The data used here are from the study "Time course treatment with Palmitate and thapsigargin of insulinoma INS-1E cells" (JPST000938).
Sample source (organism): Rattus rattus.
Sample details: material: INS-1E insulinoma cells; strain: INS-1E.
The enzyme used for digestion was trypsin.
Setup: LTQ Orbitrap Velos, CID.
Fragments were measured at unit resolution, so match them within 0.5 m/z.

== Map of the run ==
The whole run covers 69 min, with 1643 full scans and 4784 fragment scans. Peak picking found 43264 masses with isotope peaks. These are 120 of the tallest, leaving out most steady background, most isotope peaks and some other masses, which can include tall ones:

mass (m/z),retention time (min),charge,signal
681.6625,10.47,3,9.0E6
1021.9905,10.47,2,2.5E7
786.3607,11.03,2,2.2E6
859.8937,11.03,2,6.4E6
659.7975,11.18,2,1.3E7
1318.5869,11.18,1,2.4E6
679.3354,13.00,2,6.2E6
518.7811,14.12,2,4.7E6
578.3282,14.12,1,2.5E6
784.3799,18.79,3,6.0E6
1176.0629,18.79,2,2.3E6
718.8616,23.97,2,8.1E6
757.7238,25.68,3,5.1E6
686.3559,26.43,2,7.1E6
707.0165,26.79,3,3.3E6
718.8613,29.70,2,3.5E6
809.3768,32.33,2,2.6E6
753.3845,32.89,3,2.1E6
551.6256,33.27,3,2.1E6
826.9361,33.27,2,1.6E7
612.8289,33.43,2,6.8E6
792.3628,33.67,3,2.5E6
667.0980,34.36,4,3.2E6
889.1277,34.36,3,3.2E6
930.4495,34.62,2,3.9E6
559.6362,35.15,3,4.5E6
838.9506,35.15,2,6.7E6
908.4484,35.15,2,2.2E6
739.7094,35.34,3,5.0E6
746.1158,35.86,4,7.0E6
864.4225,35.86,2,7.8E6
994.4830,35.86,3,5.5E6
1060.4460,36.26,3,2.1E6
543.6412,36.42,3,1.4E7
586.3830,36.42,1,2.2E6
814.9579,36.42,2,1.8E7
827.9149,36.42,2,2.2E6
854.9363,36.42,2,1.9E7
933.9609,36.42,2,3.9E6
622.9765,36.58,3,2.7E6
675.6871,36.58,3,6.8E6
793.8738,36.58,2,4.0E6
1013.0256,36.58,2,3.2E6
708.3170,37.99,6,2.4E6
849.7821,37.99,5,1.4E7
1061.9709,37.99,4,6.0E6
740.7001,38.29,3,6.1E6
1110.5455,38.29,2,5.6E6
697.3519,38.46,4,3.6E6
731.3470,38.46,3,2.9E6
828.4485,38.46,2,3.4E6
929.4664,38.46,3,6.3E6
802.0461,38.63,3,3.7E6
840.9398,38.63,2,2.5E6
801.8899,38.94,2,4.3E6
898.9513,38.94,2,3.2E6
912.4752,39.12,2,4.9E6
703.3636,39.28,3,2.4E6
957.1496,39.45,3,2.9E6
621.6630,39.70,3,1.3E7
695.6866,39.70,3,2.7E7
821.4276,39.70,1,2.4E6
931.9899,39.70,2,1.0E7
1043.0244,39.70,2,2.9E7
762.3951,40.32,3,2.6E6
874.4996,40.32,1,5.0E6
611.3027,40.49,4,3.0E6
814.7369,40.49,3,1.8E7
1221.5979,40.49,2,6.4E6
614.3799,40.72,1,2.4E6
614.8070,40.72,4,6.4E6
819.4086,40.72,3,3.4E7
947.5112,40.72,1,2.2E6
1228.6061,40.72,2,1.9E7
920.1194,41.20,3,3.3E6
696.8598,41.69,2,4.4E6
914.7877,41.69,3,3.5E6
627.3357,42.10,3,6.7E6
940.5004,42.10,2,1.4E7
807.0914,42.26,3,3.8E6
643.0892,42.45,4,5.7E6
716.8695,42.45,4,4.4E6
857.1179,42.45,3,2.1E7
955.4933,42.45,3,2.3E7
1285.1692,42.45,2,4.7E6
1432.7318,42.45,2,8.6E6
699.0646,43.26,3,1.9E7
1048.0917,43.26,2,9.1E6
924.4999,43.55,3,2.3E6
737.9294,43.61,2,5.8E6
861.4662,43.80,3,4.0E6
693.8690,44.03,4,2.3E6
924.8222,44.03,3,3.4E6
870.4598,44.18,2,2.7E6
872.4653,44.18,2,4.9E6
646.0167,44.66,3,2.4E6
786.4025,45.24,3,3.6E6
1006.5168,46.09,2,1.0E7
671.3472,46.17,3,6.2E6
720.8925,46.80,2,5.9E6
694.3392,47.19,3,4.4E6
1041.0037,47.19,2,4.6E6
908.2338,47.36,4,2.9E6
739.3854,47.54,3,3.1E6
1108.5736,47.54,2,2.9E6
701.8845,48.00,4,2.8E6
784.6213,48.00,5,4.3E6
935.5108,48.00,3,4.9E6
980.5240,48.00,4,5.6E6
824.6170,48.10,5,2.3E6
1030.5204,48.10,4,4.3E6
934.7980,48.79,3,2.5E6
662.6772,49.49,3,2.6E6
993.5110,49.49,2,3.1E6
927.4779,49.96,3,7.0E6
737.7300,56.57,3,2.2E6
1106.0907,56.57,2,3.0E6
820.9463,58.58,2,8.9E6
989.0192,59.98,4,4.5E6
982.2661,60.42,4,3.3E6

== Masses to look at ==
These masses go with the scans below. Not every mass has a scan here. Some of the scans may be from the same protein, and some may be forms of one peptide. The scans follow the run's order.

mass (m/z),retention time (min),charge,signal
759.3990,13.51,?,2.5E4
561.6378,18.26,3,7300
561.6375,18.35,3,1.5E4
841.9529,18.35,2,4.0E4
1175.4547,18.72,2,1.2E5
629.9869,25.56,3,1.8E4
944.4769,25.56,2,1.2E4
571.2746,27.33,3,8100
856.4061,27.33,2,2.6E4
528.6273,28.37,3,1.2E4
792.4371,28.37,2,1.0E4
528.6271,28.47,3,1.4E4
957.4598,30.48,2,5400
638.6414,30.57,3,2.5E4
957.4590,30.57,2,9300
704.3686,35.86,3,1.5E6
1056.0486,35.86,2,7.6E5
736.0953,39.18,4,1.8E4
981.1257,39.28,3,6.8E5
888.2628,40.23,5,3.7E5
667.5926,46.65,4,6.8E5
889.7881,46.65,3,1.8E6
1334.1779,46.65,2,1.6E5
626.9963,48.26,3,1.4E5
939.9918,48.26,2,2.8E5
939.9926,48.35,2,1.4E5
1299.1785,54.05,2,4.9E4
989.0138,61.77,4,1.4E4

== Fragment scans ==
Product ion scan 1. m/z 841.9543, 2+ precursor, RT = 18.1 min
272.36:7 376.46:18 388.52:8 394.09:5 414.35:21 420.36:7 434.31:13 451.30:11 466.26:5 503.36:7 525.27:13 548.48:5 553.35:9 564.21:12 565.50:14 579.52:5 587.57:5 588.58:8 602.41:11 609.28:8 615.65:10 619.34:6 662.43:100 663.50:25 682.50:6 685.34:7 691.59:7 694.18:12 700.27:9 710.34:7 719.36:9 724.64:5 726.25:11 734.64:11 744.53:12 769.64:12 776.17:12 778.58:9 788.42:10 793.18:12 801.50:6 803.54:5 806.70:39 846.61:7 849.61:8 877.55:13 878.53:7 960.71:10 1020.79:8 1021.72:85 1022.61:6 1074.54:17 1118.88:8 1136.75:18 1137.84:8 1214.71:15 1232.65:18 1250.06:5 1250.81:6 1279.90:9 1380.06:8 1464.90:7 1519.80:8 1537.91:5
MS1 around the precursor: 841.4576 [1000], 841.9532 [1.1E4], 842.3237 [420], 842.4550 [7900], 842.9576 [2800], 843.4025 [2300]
Likeliest peptide: [iTRAQ8plex]-ELN[Deamidated]GSAPEEK[iTRAQ8plex]
How sure: very high
Close rivals: none close
From: Phospholipase A-2-activating protein (Plaa, P54319, Rattus norvegicus)
Annotated peaks:
ion	m/z
b1	434.31
y1	451.30
b3	662.43
b3 isotope	663.50
b4	719.36
b5-H2O or y4-H2O	788.42
y4	806.70
y5 or b6	877.55
y7	1021.72
y7 isotope	1022.61
y8	1136.75
y8 isotope	1137.84
b9-H2O	1214.71
b9	1232.65

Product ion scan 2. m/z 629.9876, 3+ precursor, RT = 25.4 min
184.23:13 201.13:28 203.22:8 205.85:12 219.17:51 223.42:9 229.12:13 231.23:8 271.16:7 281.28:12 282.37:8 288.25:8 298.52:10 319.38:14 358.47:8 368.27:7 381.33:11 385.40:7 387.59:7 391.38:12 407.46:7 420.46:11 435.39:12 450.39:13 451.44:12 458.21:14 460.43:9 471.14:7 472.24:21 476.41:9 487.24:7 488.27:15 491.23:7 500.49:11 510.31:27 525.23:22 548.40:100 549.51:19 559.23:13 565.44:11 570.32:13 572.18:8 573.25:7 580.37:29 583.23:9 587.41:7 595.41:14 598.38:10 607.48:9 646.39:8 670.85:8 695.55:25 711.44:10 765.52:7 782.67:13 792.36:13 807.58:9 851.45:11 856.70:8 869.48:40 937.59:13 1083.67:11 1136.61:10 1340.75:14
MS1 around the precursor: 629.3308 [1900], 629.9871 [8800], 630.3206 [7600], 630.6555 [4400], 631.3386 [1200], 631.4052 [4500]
Likeliest peptide: [iTRAQ8plex]-DAGFSSPDGSDPK[iTRAQ8plex]
How sure: very high
Close rivals: none close
From: WD repeat-containing protein 48 (Wdr48, A6I3Y0, Rattus norvegicus)
Annotated peaks:
ion	m/z
b1	420.46
b6++	435.39
b2	491.23
y7++	510.31
y2 or b3	548.40
y3-NH3	646.39
b4	695.55
b5	782.67
y5	807.58
b6-H2O	851.45
b6	869.48
y10 or b11	1340.75

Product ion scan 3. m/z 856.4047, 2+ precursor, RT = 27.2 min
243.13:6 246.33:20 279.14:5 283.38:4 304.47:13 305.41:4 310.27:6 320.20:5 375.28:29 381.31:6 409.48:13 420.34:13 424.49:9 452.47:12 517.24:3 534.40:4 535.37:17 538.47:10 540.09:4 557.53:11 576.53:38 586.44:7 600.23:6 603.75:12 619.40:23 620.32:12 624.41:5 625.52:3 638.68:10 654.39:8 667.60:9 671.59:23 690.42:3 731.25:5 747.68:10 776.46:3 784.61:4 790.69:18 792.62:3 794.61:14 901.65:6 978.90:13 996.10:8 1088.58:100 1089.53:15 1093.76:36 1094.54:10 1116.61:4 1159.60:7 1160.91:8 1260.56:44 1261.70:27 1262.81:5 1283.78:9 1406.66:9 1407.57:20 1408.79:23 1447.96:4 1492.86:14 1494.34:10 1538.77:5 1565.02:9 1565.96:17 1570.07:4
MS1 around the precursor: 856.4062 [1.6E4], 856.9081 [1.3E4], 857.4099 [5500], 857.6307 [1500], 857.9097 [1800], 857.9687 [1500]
Likeliest peptide: [iTRAQ8plex]-FTAPQEDEDEAR
How sure: very high
Close rivals: none close
From: Microtubule-associated serine/threonine-protein kinase 1 (Mast1, Q810W7, Rattus norvegicus)
Annotated peaks:
ion	m/z
y2	246.33
y3	375.28
a1	424.49
b1	452.47
b2-H2O	535.37
y5	619.40
b3	624.41
b6	978.90
y9	1088.58
y9 isotope	1089.53
b7	1093.76
y10	1159.60
y11	1260.56
y11 isotope	1261.70

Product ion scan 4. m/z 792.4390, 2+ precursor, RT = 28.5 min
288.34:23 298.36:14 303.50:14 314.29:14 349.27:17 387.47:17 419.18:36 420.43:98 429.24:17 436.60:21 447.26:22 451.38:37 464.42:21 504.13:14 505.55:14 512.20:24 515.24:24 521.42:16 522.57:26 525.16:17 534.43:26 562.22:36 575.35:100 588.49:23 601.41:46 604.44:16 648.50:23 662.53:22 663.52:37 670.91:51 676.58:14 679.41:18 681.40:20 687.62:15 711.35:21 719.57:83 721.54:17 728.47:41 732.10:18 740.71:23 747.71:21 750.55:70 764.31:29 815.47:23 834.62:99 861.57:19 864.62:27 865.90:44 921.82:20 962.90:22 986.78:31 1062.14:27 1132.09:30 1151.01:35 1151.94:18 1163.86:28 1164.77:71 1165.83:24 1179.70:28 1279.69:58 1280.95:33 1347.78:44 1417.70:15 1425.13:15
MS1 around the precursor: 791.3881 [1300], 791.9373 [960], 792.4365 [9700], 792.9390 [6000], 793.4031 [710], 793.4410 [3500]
Likeliest peptide: [iTRAQ8plex]-DIADDEVAK[iTRAQ8plex]
How sure: high
Close rivals: none close
From: Spectrin repeat containing nuclear envelope protein 1 (Syne1, A0ABK0LEP2, Rattus norvegicus)
Annotated peaks:
ion	m/z
b1	420.43
y1	451.38
a2 or y2-NH3	505.55
y2	522.57
b3	604.44
b4	719.57
y4	750.55
b5	834.62
y5	865.90
y8	1164.77
y8 isotope	1165.83

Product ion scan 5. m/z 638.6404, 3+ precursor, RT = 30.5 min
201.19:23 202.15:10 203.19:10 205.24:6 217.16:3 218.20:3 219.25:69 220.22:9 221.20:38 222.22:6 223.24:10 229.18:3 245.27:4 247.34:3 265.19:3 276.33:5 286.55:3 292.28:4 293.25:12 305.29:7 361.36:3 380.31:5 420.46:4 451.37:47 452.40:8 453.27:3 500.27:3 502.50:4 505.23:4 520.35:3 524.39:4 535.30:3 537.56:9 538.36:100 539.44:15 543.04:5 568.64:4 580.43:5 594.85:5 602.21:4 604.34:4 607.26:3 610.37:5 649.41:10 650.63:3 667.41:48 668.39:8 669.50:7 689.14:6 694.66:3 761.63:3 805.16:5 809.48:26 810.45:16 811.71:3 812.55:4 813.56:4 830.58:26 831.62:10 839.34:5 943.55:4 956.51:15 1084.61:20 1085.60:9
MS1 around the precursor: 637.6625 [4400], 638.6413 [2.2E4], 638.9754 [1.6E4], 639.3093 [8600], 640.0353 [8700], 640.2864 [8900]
Likeliest peptide: [iTRAQ8plex]-N[Deamidated]C[Carbamidomethyl]NDFQYESK[iTRAQ8plex]
How sure: high
Close rivals: [iTRAQ8plex]-NC[Carbamidomethyl]N[Deamidated]DFQYESK[iTRAQ8plex], very low
From: 14-3-3 protein eta (Ywhah, P68511, Rattus norvegicus)
Annotated peaks for the first candidate:
ion	m/z
b1	420.46
y1	451.37
y1 isotope	452.40
y2	538.36
y2 isotope	539.44
b2	580.43
y3-H2O	649.41
y3	667.41
y3 isotope	668.39
b4	809.48
b4 isotope	810.45
y4-H2O	812.55
y4	830.58
y4 isotope	831.62
b5	956.51
b6	1084.61
b6 isotope	1085.60

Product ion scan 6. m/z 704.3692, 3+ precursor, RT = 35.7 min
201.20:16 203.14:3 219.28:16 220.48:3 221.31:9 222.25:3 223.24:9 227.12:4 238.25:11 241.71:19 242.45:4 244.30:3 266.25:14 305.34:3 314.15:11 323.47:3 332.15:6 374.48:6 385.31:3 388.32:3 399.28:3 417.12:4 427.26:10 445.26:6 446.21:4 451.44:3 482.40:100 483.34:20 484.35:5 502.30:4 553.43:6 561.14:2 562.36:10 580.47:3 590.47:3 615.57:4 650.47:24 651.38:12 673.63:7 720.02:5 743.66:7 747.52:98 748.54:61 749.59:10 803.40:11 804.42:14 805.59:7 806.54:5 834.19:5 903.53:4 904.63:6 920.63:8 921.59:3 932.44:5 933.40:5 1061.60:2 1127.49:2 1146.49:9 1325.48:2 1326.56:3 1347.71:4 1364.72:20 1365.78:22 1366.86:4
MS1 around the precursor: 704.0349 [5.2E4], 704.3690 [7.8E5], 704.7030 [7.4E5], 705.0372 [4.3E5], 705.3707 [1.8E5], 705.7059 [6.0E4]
Likeliest peptide: [Acetyl]-SDSLDNEEK[iTRAQ8plex]PPAPPLR
How sure: very high
Close rivals: none close
From: Serine/threonine-protein kinase PAK 3 (Pak3, Q62829, Rattus norvegicus)
Annotated peaks:
ion	m/z
b4++	223.24
b2-H2O	227.12
y4++	241.71
b3-H2O	314.15
b3	332.15
y7++	374.48
y3	385.31
b4-H2O	427.26
b4	445.26
y4	482.40
y4 isotope	483.34
y5	553.43
y8++	590.47
y6	650.47
y6 isotope	651.38
y7	747.52
y7 isotope	748.54
b7	803.40
y12++	834.19
b14-H2O++	903.53
b8	932.44
b9-NH3	1347.71
b9	1364.72

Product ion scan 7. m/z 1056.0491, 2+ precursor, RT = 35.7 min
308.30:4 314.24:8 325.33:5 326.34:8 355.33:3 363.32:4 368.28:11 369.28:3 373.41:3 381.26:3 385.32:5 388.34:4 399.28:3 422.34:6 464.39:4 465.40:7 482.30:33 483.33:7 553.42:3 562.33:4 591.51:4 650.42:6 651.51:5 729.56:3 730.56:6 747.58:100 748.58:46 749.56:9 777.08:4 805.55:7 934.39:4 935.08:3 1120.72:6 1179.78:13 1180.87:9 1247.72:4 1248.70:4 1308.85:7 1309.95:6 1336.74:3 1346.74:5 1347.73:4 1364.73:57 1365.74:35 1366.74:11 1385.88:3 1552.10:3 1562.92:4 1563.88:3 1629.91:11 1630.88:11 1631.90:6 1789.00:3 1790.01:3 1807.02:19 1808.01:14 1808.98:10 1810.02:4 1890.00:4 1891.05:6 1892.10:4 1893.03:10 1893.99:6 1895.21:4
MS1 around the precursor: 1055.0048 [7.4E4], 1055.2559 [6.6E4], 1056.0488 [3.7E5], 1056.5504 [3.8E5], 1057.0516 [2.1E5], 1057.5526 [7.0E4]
Same neutral mass as scan 6, at another charge and at about the same time. Recurring here: that scan's b9, y3, y4, y5, y6 and y7.
Likeliest peptide: [Acetyl]-SDSLDNEEK[iTRAQ8plex]PPAPPLR
How sure: very high
Close rivals: none close
From: Serine/threonine-protein kinase PAK 3 (Pak3, Q62829, Rattus norvegicus)
Annotated peaks:
ion	m/z
b3-H2O	314.24
y3-NH3	368.28
y3-NH3 isotope	369.28
y3	385.32
y4-H2O	464.39
y4-NH3	465.40
y4	482.30
y4 isotope	483.33
y5	553.42
y6	650.42
y7-H2O	729.56
y7-NH3	730.56
y7	747.58
y7 isotope	748.58
y8	1179.78
y8 isotope	1180.87
y9	1308.85
y9 isotope	1309.95
a9	1336.74
b9-H2O	1346.74
b9	1364.73
b9 isotope	1365.74
b12	1629.91
b12 isotope	1630.88
b14-NH3	1807.02
b14-NH3 isotope	1808.01

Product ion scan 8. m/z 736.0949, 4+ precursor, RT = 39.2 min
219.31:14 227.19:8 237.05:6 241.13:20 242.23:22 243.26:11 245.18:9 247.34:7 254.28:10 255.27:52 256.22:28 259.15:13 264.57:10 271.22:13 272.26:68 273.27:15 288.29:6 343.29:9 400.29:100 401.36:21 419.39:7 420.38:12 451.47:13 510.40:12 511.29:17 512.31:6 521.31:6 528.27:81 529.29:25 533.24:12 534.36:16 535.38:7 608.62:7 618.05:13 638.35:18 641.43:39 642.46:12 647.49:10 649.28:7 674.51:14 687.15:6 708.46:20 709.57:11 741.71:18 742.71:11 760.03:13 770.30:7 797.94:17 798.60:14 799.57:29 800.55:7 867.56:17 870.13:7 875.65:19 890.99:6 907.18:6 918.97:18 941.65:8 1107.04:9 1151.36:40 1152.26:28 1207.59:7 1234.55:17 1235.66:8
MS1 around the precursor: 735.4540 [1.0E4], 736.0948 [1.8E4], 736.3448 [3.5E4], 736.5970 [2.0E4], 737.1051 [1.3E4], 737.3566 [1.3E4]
Likeliest peptide: [Acetyl]-M[Oxidation]EEEDGEERALLGGRPEADSALQGAPR
How sure: high
Close rivals: none close
From: Lysosomal dipeptide transporter MFSD1 (Mfsd1, D3ZV75, Rattus norvegicus)
Annotated peaks:
ion	m/z
y2-H2O	254.28
y2-NH3	255.27
y2	272.26
y3	343.29
y4	400.29
y4 isotope	401.36
y5-H2O	510.40
y5-NH3	511.29
y5-NH3 isotope	512.31
y5	528.27
y5 isotope	529.29
b10++	618.05
y6	641.43
y6 isotope	642.46
b11++	674.51
y15++	741.71
y16++	797.94
y8	799.57
y8 isotope	800.55
b21++	1151.36
b22++	1207.59
b10	1234.55
b10 isotope	1235.66

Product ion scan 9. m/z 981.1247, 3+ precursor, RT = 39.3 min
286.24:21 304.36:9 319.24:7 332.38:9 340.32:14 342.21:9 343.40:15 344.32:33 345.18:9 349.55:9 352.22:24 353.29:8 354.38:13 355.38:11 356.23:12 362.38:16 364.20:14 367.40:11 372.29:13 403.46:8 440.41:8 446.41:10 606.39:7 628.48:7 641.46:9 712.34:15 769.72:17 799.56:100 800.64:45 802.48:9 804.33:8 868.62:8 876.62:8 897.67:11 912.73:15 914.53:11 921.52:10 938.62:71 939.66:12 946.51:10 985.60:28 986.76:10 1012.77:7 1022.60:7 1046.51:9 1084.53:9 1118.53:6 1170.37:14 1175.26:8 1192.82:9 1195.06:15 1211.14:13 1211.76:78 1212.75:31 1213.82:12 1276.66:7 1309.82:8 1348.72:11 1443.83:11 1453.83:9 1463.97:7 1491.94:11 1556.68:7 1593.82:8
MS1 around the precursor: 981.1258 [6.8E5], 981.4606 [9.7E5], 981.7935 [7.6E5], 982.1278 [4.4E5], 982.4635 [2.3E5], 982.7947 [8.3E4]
Same neutral mass as scan 8, at another charge and at about the same time. Shared peaks include scan 8's y3, y6 and y8.
Likeliest peptide: [Acetyl]-M[Oxidation]EEEDGEERALLGGRPEADSALQGAPR
How sure: high
Close rivals: none close
From: Lysosomal dipeptide transporter MFSD1 (Mfsd1, D3ZV75, Rattus norvegicus)
Annotated peaks:
ion	m/z
b2	319.24
y3	343.40
y12++	606.39
y6	641.46
y7	712.34
y8	799.56
y8 isotope	800.64
y9 or b16++	914.53
y10	985.60
y10 isotope	986.76
y12	1211.76
y12 isotope	1212.75
y15-H2O	1463.97
b14-H2O	1556.68

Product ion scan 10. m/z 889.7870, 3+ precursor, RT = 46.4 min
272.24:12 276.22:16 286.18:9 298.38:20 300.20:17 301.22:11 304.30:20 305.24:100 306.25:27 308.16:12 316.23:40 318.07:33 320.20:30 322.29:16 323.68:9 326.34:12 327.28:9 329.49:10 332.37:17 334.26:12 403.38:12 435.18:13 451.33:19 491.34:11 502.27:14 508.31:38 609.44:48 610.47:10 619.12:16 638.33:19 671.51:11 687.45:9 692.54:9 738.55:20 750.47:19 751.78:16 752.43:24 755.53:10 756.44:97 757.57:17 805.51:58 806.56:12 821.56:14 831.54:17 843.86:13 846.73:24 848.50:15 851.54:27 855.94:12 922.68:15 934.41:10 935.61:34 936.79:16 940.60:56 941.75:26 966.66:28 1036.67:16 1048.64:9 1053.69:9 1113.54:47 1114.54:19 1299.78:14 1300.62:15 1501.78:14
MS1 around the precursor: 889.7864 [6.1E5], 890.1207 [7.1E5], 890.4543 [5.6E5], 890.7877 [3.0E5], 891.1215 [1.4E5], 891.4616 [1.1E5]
Likeliest peptide: [iTRAQ8plex]-ADC[Carbamidomethyl]TITM[Oxidation]ADSDLLALM[Oxidation]TGK[iTRAQ8plex]
How sure: very high
Close rivals: none close
From: Sterol carrier protein 2 (Scp2, P11915, Rattus norvegicus)
Annotated peaks:
ion	m/z
y3++	305.24
y1	451.33
b2	491.34
y2	508.31
y3	609.44
y3 isotope	610.47
b4	752.43
y4	756.44
y4 isotope	757.57
y13++ or y5-H2O	851.54
y6	940.60
y6 isotope	941.75
b6	966.66
y7-NH3	1036.67
y7	1053.69
b7	1113.54
b7 isotope	1114.54
b11	1501.78

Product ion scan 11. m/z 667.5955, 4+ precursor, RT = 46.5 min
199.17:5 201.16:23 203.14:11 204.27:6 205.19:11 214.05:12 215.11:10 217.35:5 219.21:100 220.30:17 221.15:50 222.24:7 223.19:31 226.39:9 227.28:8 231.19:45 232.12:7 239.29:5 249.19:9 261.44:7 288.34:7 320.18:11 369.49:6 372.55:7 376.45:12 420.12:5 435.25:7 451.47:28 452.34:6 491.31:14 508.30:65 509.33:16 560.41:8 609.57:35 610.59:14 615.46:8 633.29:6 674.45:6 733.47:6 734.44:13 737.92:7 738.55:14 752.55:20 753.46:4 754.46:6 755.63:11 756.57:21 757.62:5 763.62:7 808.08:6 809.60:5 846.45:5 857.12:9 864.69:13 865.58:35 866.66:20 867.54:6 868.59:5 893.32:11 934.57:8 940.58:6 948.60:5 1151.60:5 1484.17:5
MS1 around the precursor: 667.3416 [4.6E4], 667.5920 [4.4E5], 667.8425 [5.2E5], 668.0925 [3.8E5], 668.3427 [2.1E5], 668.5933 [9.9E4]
The same neutral mass as scan 10, at another charge and at about the same time. Recurring here: that scan's b2, b4, y1, y2, y3, y4 and y6.
Likeliest peptide: [iTRAQ8plex]-ADC[Carbamidomethyl]TITM[Oxidation]ADSDLLALM[Oxidation]TGK[iTRAQ8plex]
How sure: very high
Close rivals: none close
From: Sterol carrier protein 2 (Scp2, P11915, Rattus norvegicus)
Annotated peaks:
ion	m/z
y1++	226.39
b1	376.45
y1	451.47
y1 isotope	452.34
b2	491.31
y2	508.30
y2 isotope	509.33
y3	609.57
y3 isotope	610.59
b4-H2O	734.44
y4-H2O	738.55
b4	752.55
b4 isotope	753.46
y4	756.57
y4 isotope	757.62
b12++	808.08
b13++	864.69
b5	865.58
b5 isotope	866.66
y14-H2O++	893.32
y6	940.58
b6-H2O	948.60

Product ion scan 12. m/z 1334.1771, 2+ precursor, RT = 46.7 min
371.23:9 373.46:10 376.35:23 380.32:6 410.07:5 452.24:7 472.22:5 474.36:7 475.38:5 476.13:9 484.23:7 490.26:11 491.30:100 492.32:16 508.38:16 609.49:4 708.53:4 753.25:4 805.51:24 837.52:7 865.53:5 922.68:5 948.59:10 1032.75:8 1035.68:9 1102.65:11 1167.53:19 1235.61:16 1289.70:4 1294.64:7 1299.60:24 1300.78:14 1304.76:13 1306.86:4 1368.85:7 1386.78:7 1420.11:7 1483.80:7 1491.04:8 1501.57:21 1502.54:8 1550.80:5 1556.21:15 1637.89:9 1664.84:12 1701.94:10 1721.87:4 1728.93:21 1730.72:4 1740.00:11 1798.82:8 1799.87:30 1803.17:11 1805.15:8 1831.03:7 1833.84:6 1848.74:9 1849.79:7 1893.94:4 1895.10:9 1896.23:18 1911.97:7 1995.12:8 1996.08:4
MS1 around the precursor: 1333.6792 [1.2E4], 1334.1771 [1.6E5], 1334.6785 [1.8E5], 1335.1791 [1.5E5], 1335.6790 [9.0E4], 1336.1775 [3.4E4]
Same neutral mass as scan 10, at another charge and at about the same time. The peaks in common include that scan's b2, b11, y2 and y3.
Likeliest peptide: [iTRAQ8plex]-ADC[Carbamidomethyl]TITM[Oxidation]ADSDLLALM[Oxidation]TGK[iTRAQ8plex]
How sure: very high
Close rivals: none close
From: Sterol carrier protein 2 (Scp2, P11915, Rattus norvegicus)
Annotated peaks:
ion	m/z
b1	376.35
b2-NH3	474.36
b2	491.30
b2 isotope	492.32
y2	508.38
y3	609.49
a5	837.52
b5	865.53
y6-H2O	922.68
b6-H2O	948.59
y7-H2O	1035.68
b8-NH3	1167.53
b9	1299.60
b9 isotope	1300.78
y10	1368.85
b10	1386.78
y11	1483.80
b11	1501.57
b11 isotope	1502.54
y13	1701.94
b14	1798.82
b15-H2O	1893.94
b15	1911.97

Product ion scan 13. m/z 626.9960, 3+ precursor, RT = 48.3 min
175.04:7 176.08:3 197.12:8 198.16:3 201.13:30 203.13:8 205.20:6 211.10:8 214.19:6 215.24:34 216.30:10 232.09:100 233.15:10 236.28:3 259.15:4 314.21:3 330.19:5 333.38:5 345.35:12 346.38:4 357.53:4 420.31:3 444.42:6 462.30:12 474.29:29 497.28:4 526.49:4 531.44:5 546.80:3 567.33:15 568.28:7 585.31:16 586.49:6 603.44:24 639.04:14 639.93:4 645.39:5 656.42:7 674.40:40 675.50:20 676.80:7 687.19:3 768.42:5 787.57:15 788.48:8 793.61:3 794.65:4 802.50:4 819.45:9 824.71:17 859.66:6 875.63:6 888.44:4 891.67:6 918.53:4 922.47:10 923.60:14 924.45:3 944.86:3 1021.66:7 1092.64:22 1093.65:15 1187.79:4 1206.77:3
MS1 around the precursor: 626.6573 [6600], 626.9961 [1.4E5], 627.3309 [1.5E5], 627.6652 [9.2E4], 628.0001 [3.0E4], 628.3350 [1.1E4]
Likeliest peptide: [iTRAQ8plex]-DFPEEVAIAEELGR
How sure: very high
Close rivals: none close
From: Pro-glucagon (Gcg, P06883, Rattus norvegicus)
Annotated peaks:
ion	m/z
y2-H2O	214.19
y2-NH3	215.24
y2	232.09
y3	345.35
b1	420.31
y4	474.29
b7++	546.80
b2	567.33
b2 isotope	568.28
y5-H2O	585.31
y5-H2O isotope	586.49
y5 or b8++	603.44
b9++	639.04
y6-H2O	656.42
y6	674.40
y6 isotope	675.50
y7	787.57
y7 isotope	788.48
b12++	824.71
b5	922.47
b6	1021.66
b7	1092.64
b7 isotope	1093.65

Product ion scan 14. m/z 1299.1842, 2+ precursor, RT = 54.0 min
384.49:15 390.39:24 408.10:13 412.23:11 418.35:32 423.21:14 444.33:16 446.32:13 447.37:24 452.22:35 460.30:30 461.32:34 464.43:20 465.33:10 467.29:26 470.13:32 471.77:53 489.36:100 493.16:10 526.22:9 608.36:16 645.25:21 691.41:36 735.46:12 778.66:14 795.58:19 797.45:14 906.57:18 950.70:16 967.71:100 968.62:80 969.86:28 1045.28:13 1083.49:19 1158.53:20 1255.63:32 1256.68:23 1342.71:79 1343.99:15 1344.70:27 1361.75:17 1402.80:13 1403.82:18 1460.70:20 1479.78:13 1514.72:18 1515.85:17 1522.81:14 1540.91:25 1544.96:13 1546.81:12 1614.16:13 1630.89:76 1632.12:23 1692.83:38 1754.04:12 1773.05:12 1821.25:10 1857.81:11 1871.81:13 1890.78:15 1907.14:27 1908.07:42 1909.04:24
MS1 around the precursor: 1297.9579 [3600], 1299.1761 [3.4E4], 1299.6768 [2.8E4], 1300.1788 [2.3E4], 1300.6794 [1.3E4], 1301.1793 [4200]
Likeliest peptide: [iTRAQ8plex]-LASDSQFSDFLDGLGPAQLVGR
How sure: very high
Close rivals: none close
From: Regulating synaptic membrane exocytosis protein 2 (Rims2, Q9JIS1, Rattus norvegicus)
Annotated peaks:
ion	m/z
a1	390.39
b1	418.35
y4	444.33
a2	461.32
b2	489.36
b4	691.41
y8	797.45
b6	906.57
y10	967.71
b9	1255.63
b9 isotope	1256.68
y13	1342.71
b10	1402.80
y15	1544.96
b12	1630.89
b15	1857.81
y18	1907.14

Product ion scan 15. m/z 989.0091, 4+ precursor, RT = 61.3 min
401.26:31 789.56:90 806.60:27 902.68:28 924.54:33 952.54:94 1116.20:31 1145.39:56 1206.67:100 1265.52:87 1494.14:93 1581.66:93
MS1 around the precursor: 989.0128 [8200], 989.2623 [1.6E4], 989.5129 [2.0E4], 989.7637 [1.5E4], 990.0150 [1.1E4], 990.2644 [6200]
Likeliest peptide: [iTRAQ8plex]-QAFDDAIAELDTLNEDSYK[iTRAQ8plex]DSTLIM[Oxidation]QLLR
How sure: low
Close rivals: none close
From: 14-3-3 protein eta (Ywhah, P68511, Rattus norvegicus), if the peptide is right
Annotated peaks:
ion	m/z
y3	401.26
y6	789.56
y7	902.68
a6	924.54
b6	952.54
b9	1265.52

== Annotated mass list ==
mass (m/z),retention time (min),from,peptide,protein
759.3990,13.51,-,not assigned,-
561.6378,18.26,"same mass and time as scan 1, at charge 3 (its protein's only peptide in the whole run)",[iTRAQ8plex]-ELN[Deamidated]GSAPEEK[iTRAQ8plex],Plaa (rests on one peptide)
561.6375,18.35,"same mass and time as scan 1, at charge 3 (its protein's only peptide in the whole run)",[iTRAQ8plex]-ELN[Deamidated]GSAPEEK[iTRAQ8plex],Plaa (rests on one peptide)
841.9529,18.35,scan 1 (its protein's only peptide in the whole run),[iTRAQ8plex]-ELN[Deamidated]GSAPEEK[iTRAQ8plex],Plaa (rests on one peptide)
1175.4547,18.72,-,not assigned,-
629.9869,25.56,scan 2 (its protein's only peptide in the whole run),[iTRAQ8plex]-DAGFSSPDGSDPK[iTRAQ8plex],Wdr48 (rests on one peptide)
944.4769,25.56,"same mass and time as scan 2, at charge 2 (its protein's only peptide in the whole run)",[iTRAQ8plex]-DAGFSSPDGSDPK[iTRAQ8plex],Wdr48 (rests on one peptide)
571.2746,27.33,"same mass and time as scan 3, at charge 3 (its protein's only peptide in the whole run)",[iTRAQ8plex]-FTAPQEDEDEAR,Mast1 (rests on one peptide)
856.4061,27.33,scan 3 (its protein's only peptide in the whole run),[iTRAQ8plex]-FTAPQEDEDEAR,Mast1 (rests on one peptide)
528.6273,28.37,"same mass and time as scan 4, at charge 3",[iTRAQ8plex]-DIADDEVAK[iTRAQ8plex],Syne1
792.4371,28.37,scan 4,[iTRAQ8plex]-DIADDEVAK[iTRAQ8plex],Syne1
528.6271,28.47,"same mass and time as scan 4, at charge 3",[iTRAQ8plex]-DIADDEVAK[iTRAQ8plex],Syne1
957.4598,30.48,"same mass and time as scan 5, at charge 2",[iTRAQ8plex]-N[Deamidated]C[Carbamidomethyl]NDFQYESK[iTRAQ8plex] (site uncertain),Ywhah
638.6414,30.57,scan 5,[iTRAQ8plex]-N[Deamidated]C[Carbamidomethyl]NDFQYESK[iTRAQ8plex] (site uncertain),Ywhah
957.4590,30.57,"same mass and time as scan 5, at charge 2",[iTRAQ8plex]-N[Deamidated]C[Carbamidomethyl]NDFQYESK[iTRAQ8plex] (site uncertain),Ywhah
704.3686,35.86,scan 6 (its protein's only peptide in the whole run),[Acetyl]-SDSLDNEEK[iTRAQ8plex]PPAPPLR,Pak3 (rests on one peptide)
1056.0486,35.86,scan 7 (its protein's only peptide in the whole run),[Acetyl]-SDSLDNEEK[iTRAQ8plex]PPAPPLR,Pak3 (rests on one peptide)
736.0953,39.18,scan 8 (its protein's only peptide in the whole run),[Acetyl]-M[Oxidation]EEEDGEERALLGGRPEADSALQGAPR,Mfsd1 (rests on one peptide)
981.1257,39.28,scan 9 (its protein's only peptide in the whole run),[Acetyl]-M[Oxidation]EEEDGEERALLGGRPEADSALQGAPR,Mfsd1 (rests on one peptide)
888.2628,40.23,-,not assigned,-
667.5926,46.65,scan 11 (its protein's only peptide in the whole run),[iTRAQ8plex]-ADC[Carbamidomethyl]TITM[Oxidation]ADSDLLALM[Oxidation]TGK[iTRAQ8plex],Scp2 (rests on one peptide)
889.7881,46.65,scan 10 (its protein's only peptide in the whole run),[iTRAQ8plex]-ADC[Carbamidomethyl]TITM[Oxidation]ADSDLLALM[Oxidation]TGK[iTRAQ8plex],Scp2 (rests on one peptide)
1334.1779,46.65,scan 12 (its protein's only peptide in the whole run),[iTRAQ8plex]-ADC[Carbamidomethyl]TITM[Oxidation]ADSDLLALM[Oxidation]TGK[iTRAQ8plex],Scp2 (rests on one peptide)
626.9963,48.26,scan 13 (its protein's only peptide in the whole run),[iTRAQ8plex]-DFPEEVAIAEELGR,Gcg (rests on one peptide)
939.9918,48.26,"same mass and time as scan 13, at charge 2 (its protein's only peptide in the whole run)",[iTRAQ8plex]-DFPEEVAIAEELGR,Gcg (rests on one peptide)
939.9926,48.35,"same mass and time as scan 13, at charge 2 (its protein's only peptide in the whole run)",[iTRAQ8plex]-DFPEEVAIAEELGR,Gcg (rests on one peptide)
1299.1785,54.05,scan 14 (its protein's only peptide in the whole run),[iTRAQ8plex]-LASDSQFSDFLDGLGPAQLVGR,Rims2 (rests on one peptide)
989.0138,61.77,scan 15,[iTRAQ8plex]-QAFDDAIAELDTLNEDSYK[iTRAQ8plex]DSTLIM[Oxidation]QLLR (uncertain),"Ywhah, if the peptide is right"